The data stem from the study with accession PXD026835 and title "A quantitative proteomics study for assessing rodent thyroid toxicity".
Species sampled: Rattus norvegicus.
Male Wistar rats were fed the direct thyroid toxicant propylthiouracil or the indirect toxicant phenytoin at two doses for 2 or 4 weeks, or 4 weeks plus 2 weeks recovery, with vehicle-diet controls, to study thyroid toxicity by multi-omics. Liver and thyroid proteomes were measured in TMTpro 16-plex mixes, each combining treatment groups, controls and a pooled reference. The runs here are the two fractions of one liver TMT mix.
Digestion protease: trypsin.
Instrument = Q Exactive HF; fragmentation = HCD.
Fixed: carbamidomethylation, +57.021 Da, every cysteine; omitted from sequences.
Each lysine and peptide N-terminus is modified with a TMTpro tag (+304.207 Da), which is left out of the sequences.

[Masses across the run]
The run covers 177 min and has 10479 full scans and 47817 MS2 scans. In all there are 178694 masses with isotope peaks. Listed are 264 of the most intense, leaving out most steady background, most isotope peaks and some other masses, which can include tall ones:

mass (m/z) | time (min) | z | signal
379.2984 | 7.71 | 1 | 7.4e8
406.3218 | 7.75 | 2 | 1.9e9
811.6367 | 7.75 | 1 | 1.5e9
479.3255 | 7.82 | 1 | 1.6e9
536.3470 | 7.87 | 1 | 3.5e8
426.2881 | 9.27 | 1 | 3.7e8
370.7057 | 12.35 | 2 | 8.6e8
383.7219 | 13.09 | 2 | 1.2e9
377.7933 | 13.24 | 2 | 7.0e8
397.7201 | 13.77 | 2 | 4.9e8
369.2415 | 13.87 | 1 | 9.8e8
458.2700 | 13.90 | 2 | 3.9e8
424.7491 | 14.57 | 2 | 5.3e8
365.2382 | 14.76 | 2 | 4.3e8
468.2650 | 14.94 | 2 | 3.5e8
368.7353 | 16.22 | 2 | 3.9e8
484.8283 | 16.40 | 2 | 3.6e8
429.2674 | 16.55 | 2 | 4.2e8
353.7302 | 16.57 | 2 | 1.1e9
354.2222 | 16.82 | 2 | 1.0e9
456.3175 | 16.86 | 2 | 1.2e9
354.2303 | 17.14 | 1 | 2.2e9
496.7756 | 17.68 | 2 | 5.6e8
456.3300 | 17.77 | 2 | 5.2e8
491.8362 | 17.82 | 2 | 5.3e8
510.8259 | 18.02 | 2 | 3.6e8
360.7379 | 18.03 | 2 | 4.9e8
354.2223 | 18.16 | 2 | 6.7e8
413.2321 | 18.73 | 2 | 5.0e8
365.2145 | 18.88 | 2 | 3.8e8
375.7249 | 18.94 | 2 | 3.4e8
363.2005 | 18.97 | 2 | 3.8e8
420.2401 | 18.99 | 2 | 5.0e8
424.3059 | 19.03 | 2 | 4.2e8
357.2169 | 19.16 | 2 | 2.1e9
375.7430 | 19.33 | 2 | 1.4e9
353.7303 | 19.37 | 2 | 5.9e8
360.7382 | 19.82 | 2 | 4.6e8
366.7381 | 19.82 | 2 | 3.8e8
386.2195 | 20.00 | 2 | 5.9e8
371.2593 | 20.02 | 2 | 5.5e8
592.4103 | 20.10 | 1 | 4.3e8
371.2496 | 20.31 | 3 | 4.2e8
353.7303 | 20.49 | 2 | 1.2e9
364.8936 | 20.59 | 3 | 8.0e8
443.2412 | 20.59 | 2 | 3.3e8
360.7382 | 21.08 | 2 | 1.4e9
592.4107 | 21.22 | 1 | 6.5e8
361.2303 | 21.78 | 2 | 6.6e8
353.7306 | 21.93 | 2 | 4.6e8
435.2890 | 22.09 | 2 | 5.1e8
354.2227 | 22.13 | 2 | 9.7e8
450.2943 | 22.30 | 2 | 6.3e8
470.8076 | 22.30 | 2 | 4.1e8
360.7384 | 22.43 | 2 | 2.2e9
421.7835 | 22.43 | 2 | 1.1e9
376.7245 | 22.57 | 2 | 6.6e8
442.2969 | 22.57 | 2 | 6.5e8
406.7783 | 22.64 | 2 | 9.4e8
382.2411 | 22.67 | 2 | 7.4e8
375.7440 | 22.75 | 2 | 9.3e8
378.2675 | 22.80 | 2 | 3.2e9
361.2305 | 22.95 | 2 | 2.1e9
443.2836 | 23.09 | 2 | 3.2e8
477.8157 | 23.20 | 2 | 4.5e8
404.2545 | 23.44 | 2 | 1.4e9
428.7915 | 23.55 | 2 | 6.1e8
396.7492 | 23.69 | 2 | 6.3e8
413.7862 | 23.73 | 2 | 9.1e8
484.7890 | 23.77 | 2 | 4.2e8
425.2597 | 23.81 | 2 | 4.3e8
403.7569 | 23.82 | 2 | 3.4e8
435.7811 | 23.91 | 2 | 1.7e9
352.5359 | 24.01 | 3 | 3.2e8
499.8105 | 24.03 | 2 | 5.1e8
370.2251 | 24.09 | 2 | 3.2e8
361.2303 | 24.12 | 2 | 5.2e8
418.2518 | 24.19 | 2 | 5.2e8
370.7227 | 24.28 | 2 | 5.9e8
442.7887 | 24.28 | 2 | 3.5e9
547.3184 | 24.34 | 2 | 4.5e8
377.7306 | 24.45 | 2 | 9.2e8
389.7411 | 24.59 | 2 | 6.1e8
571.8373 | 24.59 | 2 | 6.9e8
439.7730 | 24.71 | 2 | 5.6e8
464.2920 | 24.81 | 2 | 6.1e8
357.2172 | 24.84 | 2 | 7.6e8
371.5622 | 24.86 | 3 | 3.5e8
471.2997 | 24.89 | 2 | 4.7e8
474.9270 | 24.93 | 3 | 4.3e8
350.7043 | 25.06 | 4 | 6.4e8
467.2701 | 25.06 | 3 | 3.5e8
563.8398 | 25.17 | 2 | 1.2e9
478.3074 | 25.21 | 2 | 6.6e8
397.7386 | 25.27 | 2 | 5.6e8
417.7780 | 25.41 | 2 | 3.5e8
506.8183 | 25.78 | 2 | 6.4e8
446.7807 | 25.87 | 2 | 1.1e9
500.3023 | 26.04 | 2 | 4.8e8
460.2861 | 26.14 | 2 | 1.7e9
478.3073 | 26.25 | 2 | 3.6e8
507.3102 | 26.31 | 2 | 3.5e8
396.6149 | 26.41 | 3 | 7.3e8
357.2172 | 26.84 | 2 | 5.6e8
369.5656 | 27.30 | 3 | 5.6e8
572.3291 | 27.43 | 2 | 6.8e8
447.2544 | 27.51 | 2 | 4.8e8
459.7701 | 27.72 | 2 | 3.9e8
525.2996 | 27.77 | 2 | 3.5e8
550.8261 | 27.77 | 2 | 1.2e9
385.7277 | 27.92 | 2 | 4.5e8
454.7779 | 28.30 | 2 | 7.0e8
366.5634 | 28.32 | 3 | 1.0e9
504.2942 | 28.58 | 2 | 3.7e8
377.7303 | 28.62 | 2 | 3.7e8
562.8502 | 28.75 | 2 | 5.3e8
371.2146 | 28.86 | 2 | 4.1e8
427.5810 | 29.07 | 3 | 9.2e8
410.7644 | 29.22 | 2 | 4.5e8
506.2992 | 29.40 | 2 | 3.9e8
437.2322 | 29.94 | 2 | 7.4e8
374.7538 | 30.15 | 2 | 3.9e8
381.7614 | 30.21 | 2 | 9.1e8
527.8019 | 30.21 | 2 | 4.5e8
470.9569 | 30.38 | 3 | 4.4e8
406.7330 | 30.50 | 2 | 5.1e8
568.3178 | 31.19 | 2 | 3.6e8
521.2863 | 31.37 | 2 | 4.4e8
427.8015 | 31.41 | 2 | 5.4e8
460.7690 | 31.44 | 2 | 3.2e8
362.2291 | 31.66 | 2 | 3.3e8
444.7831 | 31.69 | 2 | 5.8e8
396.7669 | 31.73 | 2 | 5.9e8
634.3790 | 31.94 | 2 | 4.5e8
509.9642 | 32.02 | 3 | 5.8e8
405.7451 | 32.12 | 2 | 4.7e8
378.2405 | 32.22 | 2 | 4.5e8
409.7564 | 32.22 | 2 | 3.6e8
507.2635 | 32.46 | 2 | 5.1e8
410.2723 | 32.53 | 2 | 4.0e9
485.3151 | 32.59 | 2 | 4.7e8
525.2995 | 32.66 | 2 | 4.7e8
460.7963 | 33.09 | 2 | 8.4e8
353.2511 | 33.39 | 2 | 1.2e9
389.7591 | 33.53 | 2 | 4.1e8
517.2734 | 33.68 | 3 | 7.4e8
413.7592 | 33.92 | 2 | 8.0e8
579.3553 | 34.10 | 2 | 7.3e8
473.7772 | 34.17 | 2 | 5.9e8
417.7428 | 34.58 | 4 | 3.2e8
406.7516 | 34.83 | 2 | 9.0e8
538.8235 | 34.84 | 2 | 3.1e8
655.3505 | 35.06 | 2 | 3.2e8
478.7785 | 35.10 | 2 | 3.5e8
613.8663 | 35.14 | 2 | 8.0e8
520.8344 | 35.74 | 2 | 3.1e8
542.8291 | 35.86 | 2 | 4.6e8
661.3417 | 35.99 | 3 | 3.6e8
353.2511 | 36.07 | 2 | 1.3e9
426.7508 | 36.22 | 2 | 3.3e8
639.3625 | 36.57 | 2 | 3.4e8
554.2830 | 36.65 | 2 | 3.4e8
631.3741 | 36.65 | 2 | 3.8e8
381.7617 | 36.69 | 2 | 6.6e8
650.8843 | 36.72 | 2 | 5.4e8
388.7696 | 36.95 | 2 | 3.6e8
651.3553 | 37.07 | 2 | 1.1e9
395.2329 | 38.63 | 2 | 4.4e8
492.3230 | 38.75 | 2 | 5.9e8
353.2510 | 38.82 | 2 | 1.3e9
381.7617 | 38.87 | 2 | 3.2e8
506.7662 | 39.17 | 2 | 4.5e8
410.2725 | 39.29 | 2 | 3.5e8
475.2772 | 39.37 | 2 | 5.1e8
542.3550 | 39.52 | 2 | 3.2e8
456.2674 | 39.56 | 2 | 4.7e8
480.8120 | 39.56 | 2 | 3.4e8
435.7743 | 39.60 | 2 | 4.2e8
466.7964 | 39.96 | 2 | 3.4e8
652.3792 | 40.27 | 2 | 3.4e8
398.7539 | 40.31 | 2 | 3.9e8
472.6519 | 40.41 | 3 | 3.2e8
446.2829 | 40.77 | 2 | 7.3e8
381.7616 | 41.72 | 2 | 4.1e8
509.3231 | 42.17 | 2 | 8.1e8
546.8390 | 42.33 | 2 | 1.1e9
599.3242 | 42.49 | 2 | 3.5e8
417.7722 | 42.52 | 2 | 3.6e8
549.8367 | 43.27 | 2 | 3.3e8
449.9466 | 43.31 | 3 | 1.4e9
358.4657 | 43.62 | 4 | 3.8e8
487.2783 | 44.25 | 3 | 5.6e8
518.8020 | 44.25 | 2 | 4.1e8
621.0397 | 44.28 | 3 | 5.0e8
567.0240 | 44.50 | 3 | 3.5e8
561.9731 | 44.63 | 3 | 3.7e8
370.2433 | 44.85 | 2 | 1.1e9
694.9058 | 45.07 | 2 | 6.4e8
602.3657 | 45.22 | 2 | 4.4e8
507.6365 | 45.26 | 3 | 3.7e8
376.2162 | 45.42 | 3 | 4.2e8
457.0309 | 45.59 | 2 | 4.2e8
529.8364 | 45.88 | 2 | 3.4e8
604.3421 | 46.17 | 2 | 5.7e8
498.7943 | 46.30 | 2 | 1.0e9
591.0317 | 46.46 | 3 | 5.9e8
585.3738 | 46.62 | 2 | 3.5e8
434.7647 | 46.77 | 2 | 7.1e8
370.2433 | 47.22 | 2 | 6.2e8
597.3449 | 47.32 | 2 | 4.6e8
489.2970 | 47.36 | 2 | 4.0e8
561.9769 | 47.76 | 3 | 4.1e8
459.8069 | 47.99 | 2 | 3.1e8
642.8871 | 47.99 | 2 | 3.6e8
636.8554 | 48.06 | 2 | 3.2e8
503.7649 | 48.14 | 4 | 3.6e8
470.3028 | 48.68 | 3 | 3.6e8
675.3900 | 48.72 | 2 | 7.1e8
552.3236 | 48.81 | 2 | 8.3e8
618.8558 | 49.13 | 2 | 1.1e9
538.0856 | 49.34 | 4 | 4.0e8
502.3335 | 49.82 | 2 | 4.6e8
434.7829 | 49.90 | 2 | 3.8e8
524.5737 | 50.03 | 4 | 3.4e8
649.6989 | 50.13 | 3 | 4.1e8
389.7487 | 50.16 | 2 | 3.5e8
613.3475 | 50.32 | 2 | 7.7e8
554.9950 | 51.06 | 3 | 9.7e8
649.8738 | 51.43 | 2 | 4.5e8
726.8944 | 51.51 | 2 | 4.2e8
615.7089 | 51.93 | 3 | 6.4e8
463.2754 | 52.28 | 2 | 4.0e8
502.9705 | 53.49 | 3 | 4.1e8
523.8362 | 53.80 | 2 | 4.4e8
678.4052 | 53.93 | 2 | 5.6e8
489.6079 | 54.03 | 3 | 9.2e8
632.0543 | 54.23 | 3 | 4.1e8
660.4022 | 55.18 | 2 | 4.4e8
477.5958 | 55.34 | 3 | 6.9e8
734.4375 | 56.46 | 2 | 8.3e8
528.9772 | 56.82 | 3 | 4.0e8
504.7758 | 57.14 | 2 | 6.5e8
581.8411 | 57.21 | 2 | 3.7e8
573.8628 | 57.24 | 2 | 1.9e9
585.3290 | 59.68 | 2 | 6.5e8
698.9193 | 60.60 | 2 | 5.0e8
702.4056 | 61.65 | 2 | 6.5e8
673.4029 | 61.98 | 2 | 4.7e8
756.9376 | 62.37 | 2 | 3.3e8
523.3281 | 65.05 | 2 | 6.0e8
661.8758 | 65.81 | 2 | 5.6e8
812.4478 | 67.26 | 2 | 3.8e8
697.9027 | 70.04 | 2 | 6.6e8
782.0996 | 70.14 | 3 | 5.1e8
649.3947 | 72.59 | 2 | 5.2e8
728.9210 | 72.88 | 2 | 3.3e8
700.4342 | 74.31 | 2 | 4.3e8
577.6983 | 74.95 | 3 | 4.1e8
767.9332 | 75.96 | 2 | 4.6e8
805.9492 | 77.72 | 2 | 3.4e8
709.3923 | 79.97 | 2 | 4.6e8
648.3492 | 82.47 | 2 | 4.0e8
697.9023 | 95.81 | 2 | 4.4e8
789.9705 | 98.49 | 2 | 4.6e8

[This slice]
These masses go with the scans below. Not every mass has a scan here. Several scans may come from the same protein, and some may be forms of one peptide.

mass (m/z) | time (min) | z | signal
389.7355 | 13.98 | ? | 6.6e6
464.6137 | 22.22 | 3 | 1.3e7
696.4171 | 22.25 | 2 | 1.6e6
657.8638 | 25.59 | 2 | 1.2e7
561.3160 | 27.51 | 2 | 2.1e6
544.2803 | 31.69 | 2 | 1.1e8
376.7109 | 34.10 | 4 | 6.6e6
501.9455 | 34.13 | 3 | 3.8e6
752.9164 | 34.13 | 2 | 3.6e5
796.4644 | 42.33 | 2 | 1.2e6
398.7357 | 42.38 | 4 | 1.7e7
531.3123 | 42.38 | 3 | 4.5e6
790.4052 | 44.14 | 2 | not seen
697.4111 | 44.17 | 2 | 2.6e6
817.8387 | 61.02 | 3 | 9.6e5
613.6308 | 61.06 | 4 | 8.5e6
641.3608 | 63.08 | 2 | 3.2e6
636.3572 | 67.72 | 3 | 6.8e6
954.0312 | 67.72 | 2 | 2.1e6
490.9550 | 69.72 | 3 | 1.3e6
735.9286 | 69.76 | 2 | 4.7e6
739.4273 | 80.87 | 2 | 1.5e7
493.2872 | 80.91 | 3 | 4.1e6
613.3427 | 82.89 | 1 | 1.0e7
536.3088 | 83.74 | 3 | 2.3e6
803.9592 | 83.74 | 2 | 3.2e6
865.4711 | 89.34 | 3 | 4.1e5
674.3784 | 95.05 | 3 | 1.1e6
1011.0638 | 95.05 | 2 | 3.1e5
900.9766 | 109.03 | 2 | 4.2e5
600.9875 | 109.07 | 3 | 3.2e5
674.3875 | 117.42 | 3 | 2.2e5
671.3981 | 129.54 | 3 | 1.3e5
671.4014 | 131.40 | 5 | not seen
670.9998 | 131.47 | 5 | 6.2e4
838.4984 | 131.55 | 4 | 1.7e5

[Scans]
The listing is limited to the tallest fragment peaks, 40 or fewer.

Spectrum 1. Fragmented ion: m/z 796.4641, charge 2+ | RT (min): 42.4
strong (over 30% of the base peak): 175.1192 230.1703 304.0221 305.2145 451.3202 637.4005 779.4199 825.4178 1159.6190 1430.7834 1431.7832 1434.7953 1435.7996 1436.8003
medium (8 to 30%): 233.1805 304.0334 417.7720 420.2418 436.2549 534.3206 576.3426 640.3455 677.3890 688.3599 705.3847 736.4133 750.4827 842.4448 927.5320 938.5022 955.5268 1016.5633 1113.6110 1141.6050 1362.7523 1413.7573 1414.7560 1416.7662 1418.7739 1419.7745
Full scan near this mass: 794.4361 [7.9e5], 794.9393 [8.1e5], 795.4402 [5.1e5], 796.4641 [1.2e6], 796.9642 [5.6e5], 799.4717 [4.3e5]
ID: DREHLWK 99%
Source protein: NADPH--cytochrome P450 reductase (Por, P00388)
Ions assigned:
tag ion: 305.2145
b4-NH3: 825.4178
y1: 451.3202
y2: 637.4005
b1: 420.2418
a3: 677.3890
b2: 576.3426
a5: 927.5320
b5-NH3: 938.5022
b3: 705.3847
b3-NH3: 688.3599
b4: 842.4448
a6: 1113.6110
b5: 955.5268
b6: 1141.6050
y3: 750.4827

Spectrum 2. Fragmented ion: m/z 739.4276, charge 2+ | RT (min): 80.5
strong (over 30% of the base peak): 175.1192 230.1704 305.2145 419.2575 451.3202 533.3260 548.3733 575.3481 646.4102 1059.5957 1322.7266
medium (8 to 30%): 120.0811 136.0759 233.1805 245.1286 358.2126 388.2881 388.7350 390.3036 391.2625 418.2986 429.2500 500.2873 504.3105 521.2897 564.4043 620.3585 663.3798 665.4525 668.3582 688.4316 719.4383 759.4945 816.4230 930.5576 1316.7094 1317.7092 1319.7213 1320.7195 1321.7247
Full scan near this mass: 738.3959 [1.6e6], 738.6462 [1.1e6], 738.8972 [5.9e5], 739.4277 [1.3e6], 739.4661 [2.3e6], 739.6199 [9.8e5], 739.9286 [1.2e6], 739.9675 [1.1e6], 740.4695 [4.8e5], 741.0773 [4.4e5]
ID: NPFLAAVTANR 90%
Source protein: NADPH--cytochrome P450 reductase (Por, P00388)
Ions assigned:
tag ion: 305.2145
b1: 419.2575
y10: 1059.5957
y1: 175.1192
y10-H2O++: 521.2897
a1: 391.2625
imm(F): 120.0811
b3: 663.3798
Another precursor seems to contribute: LDLLGNPK, 2+, precursor 739.47. Ions: y1 451.3202, b2 533.3260, y2 548.3733, b3 646.4102, y4 719.4383, b4 759.4945, b6 930.5576

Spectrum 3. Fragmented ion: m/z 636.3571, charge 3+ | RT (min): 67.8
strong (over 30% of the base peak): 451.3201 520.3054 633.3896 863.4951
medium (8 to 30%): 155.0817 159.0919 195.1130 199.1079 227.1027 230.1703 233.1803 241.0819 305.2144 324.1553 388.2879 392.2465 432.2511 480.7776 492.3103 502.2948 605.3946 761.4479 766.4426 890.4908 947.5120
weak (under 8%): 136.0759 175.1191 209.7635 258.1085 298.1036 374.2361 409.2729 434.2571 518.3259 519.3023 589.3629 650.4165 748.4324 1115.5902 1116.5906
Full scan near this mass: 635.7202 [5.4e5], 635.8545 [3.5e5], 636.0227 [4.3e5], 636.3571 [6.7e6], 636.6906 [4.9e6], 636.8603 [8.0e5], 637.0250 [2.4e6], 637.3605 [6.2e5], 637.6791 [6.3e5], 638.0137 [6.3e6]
ID: SQLQEGPPEWK 99%
Source protein: Fibrinogen alpha chain (Fga, P06399)
Ions assigned:
b2: 520.3054
y1: 451.3201
b3: 633.3896
y4: 863.4951
b1: 392.2465
b4: 761.4479
internal-PE: 227.1027
tag ion: 305.2144
y5++: 480.7776
b6: 947.5120
a3: 605.3946
internal-PE-CO: 199.1079
y3: 766.4426
b2-H2O: 502.2948
b5: 890.4908
imm(W): 159.0919
internal-PPE: 324.1553
internal-GP: 155.0817
internal-PP: 195.1130
a2: 492.3103
y4++: 432.2511
internal-QE: 258.1085
y3-H2O: 748.4324

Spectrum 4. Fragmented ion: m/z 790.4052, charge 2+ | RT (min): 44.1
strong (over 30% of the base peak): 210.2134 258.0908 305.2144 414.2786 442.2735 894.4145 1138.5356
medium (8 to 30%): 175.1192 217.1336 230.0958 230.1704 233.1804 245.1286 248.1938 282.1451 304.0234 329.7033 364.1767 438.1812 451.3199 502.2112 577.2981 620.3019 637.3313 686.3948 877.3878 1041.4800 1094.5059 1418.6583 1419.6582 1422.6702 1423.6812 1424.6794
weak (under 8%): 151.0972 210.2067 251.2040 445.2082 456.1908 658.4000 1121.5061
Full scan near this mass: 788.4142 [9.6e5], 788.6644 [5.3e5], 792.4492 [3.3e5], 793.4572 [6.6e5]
ID: HPFPCPTTYR 99%
Source protein: NADPH--cytochrome P450 reductase (Por, P00388)
Ions assigned:
a1: 414.2786
y9: 1138.5356
b1: 442.2735
tag ion: 305.2144
internal-PC: 258.0908
y7: 894.4145
y1: 175.1192
y5-NH3: 620.3019
y5: 637.3313
internal-PC-CO: 230.0958
y7-NH3: 877.3878
internal-PF-CO: 217.1336
internal-PF: 245.1286
b3: 686.3948
y8: 1041.4800
internal-PFPC: 502.2112
y9-NH3: 1121.5061
internal-PCPT: 456.1908
a3: 658.4000

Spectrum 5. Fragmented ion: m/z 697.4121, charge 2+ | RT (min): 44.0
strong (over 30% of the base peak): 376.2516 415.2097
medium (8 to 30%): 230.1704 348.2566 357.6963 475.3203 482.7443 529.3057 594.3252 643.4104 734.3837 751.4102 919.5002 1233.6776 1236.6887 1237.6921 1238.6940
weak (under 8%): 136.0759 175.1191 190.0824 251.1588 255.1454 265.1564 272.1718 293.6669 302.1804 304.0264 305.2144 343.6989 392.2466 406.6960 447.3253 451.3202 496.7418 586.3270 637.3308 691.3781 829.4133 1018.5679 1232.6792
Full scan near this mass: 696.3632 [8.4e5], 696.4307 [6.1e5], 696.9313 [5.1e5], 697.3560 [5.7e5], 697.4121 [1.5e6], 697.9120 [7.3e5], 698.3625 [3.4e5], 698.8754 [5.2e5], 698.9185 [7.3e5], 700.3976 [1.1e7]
ID: AVPAPPPTSPR 99%
Source protein: Serine protease HTRA2, mitochondrial (Htra2, F7FLZ6)
Ions assigned:
b1: 376.2516
y9: 919.5002
b2: 475.3203
y7: 751.4102
y7-NH3: 734.3837
b4: 643.4104
a1: 348.2566
tag ion: 305.2144
a2: 447.3253
y6-NH3: 637.3308
y1: 175.1191
y10: 1018.5679
y2-NH3: 255.1454
y2: 272.1718

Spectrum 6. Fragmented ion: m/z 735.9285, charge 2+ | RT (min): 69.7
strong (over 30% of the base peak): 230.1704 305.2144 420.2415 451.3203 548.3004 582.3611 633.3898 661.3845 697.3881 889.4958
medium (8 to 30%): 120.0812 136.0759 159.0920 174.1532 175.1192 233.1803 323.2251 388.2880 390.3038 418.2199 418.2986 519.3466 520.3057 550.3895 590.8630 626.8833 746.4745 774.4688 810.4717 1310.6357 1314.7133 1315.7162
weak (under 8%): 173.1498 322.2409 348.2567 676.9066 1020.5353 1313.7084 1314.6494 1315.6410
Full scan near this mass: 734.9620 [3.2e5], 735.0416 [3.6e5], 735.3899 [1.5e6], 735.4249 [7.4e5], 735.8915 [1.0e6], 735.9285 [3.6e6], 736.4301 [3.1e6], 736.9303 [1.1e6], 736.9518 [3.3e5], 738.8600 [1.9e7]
ID: DQLIDMK 99%
Source protein: Fibrinogen alpha chain (Fga, P06399)
Ions assigned:
b1: 420.2415
b2: 548.3004
b3: 661.3845
y1: 451.3203
y2: 582.3611
b5: 889.4958
tag ion: 305.2144
y3: 697.3881
a3: 633.3898
b4: 774.4688
a2: 520.3057
y4: 810.4717
a4: 746.4745
b6: 1020.5353

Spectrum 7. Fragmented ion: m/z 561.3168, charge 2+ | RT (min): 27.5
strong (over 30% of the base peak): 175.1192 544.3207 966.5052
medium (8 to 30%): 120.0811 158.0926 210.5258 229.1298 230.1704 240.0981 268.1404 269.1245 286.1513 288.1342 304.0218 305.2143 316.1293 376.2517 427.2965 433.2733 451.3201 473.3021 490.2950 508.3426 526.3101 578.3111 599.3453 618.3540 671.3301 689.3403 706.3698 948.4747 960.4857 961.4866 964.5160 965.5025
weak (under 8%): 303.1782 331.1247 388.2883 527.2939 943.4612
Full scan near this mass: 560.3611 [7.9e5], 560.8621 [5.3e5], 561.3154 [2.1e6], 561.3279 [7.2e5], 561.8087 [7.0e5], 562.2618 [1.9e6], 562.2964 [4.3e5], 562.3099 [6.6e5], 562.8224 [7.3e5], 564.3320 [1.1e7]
ID: ASDQLQR 99%
Source protein: Syntaxin-12 (Stx12, G3V7P1)
Ions assigned:
y1: 175.1192
y4: 544.3207
y1-NH3: 158.0926
b3: 578.3111
tag ion: 305.2143
b4-NH3: 689.3403
b4: 706.3698
b1: 376.2517
y2-NH3: 286.1513
y4-H2O: 526.3101
internal-SDQ: 331.1247
y4-NH3: 527.2939
y2: 303.1782

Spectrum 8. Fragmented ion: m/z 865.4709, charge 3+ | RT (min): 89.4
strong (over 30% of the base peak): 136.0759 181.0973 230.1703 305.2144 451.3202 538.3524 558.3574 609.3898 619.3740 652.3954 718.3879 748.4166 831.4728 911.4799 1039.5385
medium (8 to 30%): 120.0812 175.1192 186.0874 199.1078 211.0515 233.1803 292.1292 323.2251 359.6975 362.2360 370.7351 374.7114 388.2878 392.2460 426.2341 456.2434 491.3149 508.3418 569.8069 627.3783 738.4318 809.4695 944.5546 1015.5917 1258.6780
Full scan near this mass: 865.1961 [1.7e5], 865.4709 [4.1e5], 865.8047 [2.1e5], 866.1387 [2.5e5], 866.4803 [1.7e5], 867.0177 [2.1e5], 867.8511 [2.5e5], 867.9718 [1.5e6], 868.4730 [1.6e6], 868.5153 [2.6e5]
ID: SVQEYQVGQLYSVAEASK 99%
Source protein: Phosphatidylinositol transfer protein beta isoform (Pitpnb, P53812)
Ions assigned:
b4: 748.4166
y1: 451.3202
imm(Y): 136.0759
b6: 1039.5385
y2: 538.3524
b3: 619.3740
tag ion: 305.2144
b5: 911.4799
y3: 609.3898
internal-YQ: 292.1292
y5: 809.4695
internal-GQ: 186.0874
b2: 491.3149
y4: 738.4318
b1: 392.2460

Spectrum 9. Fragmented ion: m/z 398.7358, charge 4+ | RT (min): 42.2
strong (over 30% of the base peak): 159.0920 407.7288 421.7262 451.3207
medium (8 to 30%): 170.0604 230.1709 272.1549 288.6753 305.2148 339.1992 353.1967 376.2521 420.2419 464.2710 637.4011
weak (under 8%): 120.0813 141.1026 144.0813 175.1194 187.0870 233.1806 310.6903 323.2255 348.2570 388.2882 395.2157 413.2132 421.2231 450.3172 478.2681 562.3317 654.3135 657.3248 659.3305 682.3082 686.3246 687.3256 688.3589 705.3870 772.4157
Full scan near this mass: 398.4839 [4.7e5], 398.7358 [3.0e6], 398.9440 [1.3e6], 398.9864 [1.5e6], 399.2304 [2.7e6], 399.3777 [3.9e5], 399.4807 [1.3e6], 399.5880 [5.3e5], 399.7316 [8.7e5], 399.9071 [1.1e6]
Same neutral mass as scan 1, at another charge and at about the same time. Shared peaks include that scan's b1, b3, y1 and y2.
ID: DREHLWK 99%
Source protein: NADPH--cytochrome P450 reductase (Por, P00388)
Ions assigned:
imm(W): 159.0920
y1: 451.3207
b4++: 421.7262
tag ion: 305.2148
b3++: 353.1967
b2++: 288.6753
y2: 637.4011
b1: 420.2419
y2-NH3++: 310.6903
b3-NH3: 688.3589
b5++: 478.2681
b4-NH3++: 413.2132
b3: 705.3870

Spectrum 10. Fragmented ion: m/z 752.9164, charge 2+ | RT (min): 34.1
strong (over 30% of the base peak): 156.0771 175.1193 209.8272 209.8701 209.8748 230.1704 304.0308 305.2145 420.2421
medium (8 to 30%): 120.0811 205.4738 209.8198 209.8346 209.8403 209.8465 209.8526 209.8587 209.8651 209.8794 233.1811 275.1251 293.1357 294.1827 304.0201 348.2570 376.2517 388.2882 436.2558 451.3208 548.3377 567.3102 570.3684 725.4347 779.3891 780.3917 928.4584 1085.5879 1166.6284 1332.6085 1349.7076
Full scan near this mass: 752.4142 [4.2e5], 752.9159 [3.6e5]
ID: DFPDKHH isolated at M+1 98%
Source protein: NADH dehydrogenase [ubiquinone] 1 beta subcomplex subunit 6 (Ndufb6, A6IIR1)
Ions assigned:
b1: 420.2421
tag ion: 305.2145
y1: 156.0771
b4 isotope: 780.3917
y2-H2O: 275.1251
b4: 779.3891
y3: 725.4347
b2: 567.3102
imm(F): 120.0811
y2: 293.1357

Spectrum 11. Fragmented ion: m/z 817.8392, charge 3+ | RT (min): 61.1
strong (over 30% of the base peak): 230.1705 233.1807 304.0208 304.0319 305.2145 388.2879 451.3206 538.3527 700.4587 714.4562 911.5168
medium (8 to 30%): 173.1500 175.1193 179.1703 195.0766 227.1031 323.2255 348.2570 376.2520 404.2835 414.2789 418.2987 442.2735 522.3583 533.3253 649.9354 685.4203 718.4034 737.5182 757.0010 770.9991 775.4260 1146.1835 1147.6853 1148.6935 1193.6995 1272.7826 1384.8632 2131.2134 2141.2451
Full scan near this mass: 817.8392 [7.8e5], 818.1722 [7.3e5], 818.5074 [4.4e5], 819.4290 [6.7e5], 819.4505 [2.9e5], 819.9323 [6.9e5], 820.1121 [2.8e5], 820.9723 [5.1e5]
ID: KKEEIPEFSK 99%
Source protein: NADPH--cytochrome P450 reductase (Por, P00388)
Ions assigned:
y5: 911.5168
tag ion: 305.2145
y1: 451.3206
b4++: 714.4562
y2: 538.3527
y3: 685.4203
b1: 737.5182
b5++: 770.9991
b3++: 649.9354

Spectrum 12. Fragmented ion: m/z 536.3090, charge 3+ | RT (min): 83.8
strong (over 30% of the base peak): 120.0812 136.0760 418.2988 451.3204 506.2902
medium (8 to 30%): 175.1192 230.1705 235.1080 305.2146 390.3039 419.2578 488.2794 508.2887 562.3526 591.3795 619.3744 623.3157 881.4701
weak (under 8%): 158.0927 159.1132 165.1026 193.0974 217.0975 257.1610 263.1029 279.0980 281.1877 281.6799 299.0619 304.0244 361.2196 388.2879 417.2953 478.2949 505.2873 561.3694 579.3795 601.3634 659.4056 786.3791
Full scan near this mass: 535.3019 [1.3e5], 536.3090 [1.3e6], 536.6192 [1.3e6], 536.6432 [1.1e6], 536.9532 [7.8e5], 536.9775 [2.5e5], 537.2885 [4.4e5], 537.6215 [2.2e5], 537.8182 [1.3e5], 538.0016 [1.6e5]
ID: NSLFDFQK 99%
Source protein: Fibrinogen alpha chain (Fga, P06399)
Ions assigned:
imm(F): 120.0812
b2: 506.2902
y1: 451.3204
b3: 619.3744
tag ion: 305.2146
b1: 419.2578
internal-FD-CO: 235.1080
b5: 881.4701
a3: 591.3795
y2-NH3: 562.3526
b2-H2O: 488.2794
internal-FD: 263.1029
a2: 478.2949
y2: 579.3795
b3-H2O: 601.3634
y2-NH3++: 281.6799
y2-H2O: 561.3694
Another precursor seems to contribute: LPSGYYDFSVR, 3+, precursor 536.62. Ions: y1 175.1192, y3 361.2196, y4 508.2887, y5 623.3157, b4 659.4056, y6 786.3791

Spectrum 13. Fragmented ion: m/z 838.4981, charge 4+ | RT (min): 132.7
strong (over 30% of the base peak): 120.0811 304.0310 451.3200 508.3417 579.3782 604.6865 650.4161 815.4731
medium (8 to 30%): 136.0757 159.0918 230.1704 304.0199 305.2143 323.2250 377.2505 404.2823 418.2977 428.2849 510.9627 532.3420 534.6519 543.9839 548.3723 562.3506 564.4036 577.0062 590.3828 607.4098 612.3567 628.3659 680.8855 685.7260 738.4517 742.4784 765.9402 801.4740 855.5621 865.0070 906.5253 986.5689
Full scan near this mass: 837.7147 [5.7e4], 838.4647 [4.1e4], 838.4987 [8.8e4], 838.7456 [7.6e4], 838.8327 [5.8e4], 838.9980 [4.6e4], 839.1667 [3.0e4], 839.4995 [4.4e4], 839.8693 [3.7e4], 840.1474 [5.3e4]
ID: VVHLLNDQHLGVVTAATSLITTLAQK 90%
Source protein: AP-2 complex subunit alpha-2 (Ap2a2, P18484)
Ions assigned:
y1: 451.3200
y3: 650.4161
b12++: 815.4731
y2: 579.3782
b13++: 865.0070
tag ion: 305.2143
b14-H2O++: 906.5253
b11++: 765.9402
b12+++: 543.9839
b11+++: 510.9627
b8++: 612.3567
b13+++: 577.0062
b9++: 680.8855
b4++: 377.2505
y2-NH3: 562.3506
b16++: 986.5689
b1: 404.2823

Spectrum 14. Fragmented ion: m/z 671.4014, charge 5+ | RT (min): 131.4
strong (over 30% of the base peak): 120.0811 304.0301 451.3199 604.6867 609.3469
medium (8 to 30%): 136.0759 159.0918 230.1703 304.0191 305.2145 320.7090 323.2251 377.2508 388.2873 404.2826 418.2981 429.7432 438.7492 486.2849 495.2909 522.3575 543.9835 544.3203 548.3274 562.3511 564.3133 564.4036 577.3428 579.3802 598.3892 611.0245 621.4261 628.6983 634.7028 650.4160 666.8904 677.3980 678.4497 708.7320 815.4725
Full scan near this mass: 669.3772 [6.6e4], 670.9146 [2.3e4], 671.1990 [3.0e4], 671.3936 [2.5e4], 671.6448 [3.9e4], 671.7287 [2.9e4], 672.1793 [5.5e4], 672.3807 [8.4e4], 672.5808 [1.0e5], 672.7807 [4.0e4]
ID: VVHLLNDQHLGVVTAATSLITTLAQK isolated at M+2 90%
Source protein: AP-2 complex subunit alpha-2 (Ap2a2, P18484)
Ions assigned:
y1: 451.3199
y2: 579.3802
y3: 650.4160
tag ion: 305.2145
b12+++ isotope: 544.3203
b3++: 320.7090
b12+++: 543.9835
b12++: 815.4725
y2-NH3: 562.3511
b7++: 548.3274
b4++: 377.2508
b1: 404.2826

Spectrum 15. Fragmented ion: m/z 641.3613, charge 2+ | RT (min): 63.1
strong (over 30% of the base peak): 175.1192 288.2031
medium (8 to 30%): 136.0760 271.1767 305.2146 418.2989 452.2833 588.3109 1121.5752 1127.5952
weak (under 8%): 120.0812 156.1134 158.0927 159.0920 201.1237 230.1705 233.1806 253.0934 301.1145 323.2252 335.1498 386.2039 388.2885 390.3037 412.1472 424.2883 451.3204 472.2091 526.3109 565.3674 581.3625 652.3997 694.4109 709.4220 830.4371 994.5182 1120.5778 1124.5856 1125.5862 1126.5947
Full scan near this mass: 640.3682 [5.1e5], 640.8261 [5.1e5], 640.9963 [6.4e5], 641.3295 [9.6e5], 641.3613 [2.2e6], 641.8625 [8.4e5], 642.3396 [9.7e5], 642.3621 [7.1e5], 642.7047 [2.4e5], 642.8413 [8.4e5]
ID: FIEAGGDIR 99%
Source protein: Fibrinogen alpha chain (Fga, P06399)
Ions assigned:
y2: 288.2031
y1: 175.1192
b1: 452.2833
tag ion: 305.2146
y6: 588.3109
y2-NH3: 271.1767
a1: 424.2883
y1-NH3: 158.0927
b3: 694.4109
b2: 565.3674
imm(F): 120.0812
b7: 994.5182
internal-AGGD: 301.1145
y3-NH3: 386.2039
y8: 830.4371

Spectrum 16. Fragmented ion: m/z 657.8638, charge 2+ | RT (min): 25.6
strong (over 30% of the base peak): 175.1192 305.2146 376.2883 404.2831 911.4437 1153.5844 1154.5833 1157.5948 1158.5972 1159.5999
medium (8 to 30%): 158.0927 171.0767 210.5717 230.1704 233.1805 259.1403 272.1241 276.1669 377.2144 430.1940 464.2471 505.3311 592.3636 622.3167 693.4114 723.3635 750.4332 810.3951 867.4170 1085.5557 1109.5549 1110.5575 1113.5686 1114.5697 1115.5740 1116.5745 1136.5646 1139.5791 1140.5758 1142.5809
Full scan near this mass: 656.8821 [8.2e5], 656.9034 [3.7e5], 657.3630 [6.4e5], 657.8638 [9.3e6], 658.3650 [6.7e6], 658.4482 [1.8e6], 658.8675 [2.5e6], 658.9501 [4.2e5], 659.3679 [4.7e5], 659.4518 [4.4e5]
ID: VTSTGTSTTR 99%
Source protein: Fibrinogen alpha chain (Fga, P06399)
Ions assigned:
y1: 175.1192
b1: 404.2831
y9: 911.4437
a1: 376.2883
tag ion: 305.2146
y1-NH3: 158.0927
y2: 276.1669
y2-NH3: 259.1403
y8: 810.3951
y6: 622.3167
b5: 750.4332
b3: 592.3636
b2: 505.3311
y4: 464.2471
b4: 693.4114
y3: 377.2144
y7: 723.3635

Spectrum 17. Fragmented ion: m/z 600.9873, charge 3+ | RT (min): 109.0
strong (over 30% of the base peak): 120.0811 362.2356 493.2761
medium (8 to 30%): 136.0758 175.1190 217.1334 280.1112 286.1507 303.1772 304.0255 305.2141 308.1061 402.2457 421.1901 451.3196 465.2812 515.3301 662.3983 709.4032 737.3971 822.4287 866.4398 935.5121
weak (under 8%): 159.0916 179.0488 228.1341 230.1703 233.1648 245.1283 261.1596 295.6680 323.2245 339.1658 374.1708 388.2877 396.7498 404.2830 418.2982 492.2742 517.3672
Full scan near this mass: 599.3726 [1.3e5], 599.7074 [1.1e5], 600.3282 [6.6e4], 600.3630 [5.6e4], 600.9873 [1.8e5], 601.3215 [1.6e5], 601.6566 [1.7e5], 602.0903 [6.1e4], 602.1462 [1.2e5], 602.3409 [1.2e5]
ID: GMPFELCFLVQR 99%
Source protein: Galectin-9 (Lgals9, P97840)
Ions assigned:
b2: 493.2761
imm(F): 120.0811
b1: 362.2356
y1: 175.1190
y5: 662.3983
b5: 866.4398
a2: 465.2812
y6: 822.4287
y4: 515.3301
y3: 402.2457
b4: 737.3971
internal-LCF: 421.1901
y7: 935.5121
tag ion: 305.2141
internal-PF-CO: 217.1334
internal-CF-CO: 280.1112
internal-CF: 308.1061
a4: 709.4032
y2: 303.1772
y2-NH3: 286.1507
internal-PFE: 374.1708
internal-PF: 245.1283
internal-FL: 261.1596
internal-FL-CO: 233.1648
internal-VQ: 228.1341

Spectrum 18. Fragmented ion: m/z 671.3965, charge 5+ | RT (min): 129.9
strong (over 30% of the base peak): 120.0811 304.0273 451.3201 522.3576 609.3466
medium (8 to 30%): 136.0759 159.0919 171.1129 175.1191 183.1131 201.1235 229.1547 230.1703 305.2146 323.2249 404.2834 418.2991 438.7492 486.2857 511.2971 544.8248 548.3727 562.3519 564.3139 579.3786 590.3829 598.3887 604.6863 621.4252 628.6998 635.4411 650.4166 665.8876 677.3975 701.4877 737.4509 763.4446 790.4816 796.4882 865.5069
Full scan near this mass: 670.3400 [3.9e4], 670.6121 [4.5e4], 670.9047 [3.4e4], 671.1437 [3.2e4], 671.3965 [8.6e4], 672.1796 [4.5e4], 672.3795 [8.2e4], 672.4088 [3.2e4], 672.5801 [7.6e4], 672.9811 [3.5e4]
ID: VVHLLN[Deamidated]DQHLGVVTAATSLITTLAQK isolated at M+1 40%; else LVEDHLAVQSLIRAYQVRGHQIAK 15%; else VVHLLNDQ[Deamidated]HLGVVTAATSLITTLAQK isolated at M+1 10%
Source protein: AP-2 complex subunit alpha-2 (Ap2a2, P18484), if the peptide is right
Ions assigned for the first candidate:
y1: 451.3201
tag ion: 305.2146
y2: 579.3786
y3: 650.4166
y2-NH3: 562.3519
b1: 404.2834
b13++: 865.5069

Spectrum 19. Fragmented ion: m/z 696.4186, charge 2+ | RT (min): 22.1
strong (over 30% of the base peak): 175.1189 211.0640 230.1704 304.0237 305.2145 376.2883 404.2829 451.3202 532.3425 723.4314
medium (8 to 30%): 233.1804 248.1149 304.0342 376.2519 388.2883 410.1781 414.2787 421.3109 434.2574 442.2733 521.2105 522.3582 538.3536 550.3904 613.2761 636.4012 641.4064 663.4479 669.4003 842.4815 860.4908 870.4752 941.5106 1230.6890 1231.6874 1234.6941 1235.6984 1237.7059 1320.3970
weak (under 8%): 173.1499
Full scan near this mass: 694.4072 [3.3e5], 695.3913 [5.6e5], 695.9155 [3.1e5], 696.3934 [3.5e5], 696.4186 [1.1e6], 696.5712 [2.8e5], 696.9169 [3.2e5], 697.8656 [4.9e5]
ID: VQHSNAK 99%
Source protein: AP-2 complex subunit alpha-2 (Ap2a2, P18484)
Ions assigned:
b1: 404.2829
b2: 532.3425
tag ion: 305.2145
y1: 451.3202
a1: 376.2883
y4: 723.4314
y2: 522.3582
a3: 641.4064
y3: 636.4012
y5: 860.4908
b5: 870.4752
b3: 669.4003
b6: 941.5106
internal-HSNA: 410.1781
y5-H2O: 842.4815

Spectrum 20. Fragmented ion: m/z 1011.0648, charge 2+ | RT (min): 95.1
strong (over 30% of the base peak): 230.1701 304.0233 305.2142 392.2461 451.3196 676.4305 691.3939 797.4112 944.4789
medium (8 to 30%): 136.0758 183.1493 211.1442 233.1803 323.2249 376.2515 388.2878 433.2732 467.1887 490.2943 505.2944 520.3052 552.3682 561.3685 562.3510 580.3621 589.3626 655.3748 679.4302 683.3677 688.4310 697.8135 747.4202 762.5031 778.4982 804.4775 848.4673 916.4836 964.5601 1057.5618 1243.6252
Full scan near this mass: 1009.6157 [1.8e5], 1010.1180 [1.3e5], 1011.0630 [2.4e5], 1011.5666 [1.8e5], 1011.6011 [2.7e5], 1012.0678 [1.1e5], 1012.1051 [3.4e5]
ID: SQYNFIADVVEK 99%
Source protein: Serine protease HTRA2, mitochondrial (Htra2, F7FLZ6)
Ions assigned:
y1: 451.3196
tag ion: 305.2142
b1: 392.2461
b4: 797.4112
b5: 944.4789
b2: 520.3052
b8: 1243.6252
a5: 916.4836
y2: 580.3621
b3: 683.3677
a3: 655.3748
imm(Y): 136.0758
y4: 778.4982
y2-H2O: 562.3510
y3: 679.4302
b6: 1057.5618
y6: 964.5601

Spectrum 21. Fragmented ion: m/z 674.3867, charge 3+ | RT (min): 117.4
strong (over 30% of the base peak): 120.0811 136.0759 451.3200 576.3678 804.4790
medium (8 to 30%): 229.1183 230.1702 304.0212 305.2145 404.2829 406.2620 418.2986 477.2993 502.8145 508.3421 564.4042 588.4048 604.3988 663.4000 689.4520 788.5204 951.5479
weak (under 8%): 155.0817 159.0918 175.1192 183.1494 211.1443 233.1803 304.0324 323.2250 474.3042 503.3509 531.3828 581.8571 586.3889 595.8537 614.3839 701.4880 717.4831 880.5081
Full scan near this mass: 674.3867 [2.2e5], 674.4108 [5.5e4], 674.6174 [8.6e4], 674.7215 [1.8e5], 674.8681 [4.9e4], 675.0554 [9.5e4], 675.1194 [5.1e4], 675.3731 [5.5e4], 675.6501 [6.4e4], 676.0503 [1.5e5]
ID: TAVLDFVEDYLK 99%
Source protein: Syntaxin-18 (Stx18, Q68FW4)
Ions assigned:
imm(F): 120.0811
y1: 451.3200
b5: 804.4790
imm(Y): 136.0759
b3: 576.3678
y2: 564.4042
tag ion: 305.2145
b2: 477.2993
internal-LD: 229.1183
b1: 406.2620
b6: 951.5479
b4: 689.4520

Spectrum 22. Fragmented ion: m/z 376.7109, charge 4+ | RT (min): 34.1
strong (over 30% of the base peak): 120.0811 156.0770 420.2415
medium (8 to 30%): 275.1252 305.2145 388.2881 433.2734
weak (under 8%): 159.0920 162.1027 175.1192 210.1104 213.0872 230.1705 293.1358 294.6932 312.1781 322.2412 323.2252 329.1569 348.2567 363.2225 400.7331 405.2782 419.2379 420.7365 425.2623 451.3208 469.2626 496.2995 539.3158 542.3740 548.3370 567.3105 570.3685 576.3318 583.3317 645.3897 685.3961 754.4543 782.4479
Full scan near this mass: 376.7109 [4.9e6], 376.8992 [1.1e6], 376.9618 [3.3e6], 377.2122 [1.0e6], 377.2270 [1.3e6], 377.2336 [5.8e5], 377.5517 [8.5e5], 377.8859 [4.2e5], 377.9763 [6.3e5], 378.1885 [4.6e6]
ID: DFPDKHH 99%
Source protein: NADH dehydrogenase [ubiquinone] 1 beta subcomplex subunit 6 (Ndufb6, A6IIR1)
Ions assigned:
imm(F): 120.0811
b1: 420.2415
y1: 156.0770
tag ion: 305.2145
y2-H2O: 275.1252
internal-DK: 548.3370
internal-PDK: 645.3897
b2: 567.3105
a2: 539.3158
internal-KH: 570.3685
y4++: 420.7365
y5++: 469.2626
internal-KH-CO: 542.3740
y2: 293.1358
y3++: 363.2225
internal-PD: 213.0872
internal-PDKH: 782.4479
internal-DKH: 685.3961

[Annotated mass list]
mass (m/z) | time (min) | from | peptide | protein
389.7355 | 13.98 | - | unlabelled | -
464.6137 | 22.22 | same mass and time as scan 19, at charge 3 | VQHSNAK | Ap2a2
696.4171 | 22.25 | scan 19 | VQHSNAK | Ap2a2
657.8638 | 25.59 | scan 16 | VTSTGTSTTR | Fga
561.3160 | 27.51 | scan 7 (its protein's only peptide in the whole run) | ASDQLQR | Stx12 (rests on one peptide)
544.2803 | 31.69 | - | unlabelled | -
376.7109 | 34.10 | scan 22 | DFPDKHH | Ndufb6
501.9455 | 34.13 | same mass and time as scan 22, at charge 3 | DFPDKHH | Ndufb6
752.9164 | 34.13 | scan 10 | DFPDKHH isolated at M+1 | Ndufb6
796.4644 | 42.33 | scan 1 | DREHLWK | Por
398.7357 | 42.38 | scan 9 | DREHLWK | Por
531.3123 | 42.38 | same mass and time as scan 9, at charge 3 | DREHLWK | Por
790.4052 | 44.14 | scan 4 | HPFPCPTTYR | Por
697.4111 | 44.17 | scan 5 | AVPAPPPTSPR | Htra2
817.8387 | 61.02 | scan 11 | KKEEIPEFSK | Por
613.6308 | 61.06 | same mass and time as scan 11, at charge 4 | KKEEIPEFSK | Por
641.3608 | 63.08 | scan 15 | FIEAGGDIR | Fga
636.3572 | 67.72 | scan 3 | SQLQEGPPEWK | Fga
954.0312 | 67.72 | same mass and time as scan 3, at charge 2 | SQLQEGPPEWK | Fga
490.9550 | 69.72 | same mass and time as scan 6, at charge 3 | DQLIDMK | Fga
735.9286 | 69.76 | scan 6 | DQLIDMK | Fga
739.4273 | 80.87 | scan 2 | NPFLAAVTANR | Por
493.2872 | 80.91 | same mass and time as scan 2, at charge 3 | NPFLAAVTANR | Por
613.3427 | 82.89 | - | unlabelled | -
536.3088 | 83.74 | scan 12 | NSLFDFQK | Fga
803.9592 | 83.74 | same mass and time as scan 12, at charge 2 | NSLFDFQK | Fga
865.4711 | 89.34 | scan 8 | SVQEYQVGQLYSVAEASK | Pitpnb
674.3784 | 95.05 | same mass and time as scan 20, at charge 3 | SQYNFIADVVEK | Htra2
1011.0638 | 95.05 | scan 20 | SQYNFIADVVEK | Htra2
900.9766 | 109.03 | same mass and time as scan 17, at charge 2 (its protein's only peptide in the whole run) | GMPFELCFLVQR | Lgals9 (rests on one peptide)
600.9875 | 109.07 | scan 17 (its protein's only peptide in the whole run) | GMPFELCFLVQR | Lgals9 (rests on one peptide)
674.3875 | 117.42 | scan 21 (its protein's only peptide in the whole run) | TAVLDFVEDYLK | Stx18 (rests on one peptide)
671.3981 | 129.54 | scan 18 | VVHLLN[Deamidated]DQHLGVVTAATSLITTLAQK isolated at M+1 (only a guess) | Ap2a2, if the peptide is right
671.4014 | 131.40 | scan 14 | VVHLLNDQHLGVVTAATSLITTLAQK isolated at M+2 | Ap2a2
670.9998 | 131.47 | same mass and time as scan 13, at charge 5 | VVHLLNDQHLGVVTAATSLITTLAQK | Ap2a2
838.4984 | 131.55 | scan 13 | VVHLLNDQHLGVVTAATSLITTLAQK | Ap2a2

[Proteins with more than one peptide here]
- Scans 1, 2, 4, 9 and 11: 4 peptides of NADPH--cytochrome P450 reductase (Por, P00388). These scans cover residues 47-56, 280-290, 359-368 and 612-618 of its 678 residues.
- Scans 3, 6, 12, 15 and 16: 5 peptides of Fibrinogen alpha chain (Fga, P06399). These scans cover residues 28-36, 91-98, 162-168, 240-250 and 392-401 of its 782 residues.
- Scans 5 and 20: 2 peptides of Serine protease HTRA2, mitochondrial (Htra2, F7FLZ6). These scans cover residues 134-156 of its 458 residues.
- Scans 13, 14 and 19: 2 peptides of AP-2 complex subunit alpha-2 (Ap2a2, P18484). These scans cover residues 192-217 and 299-305 of its 938 residues. Scan 18 may belong here too.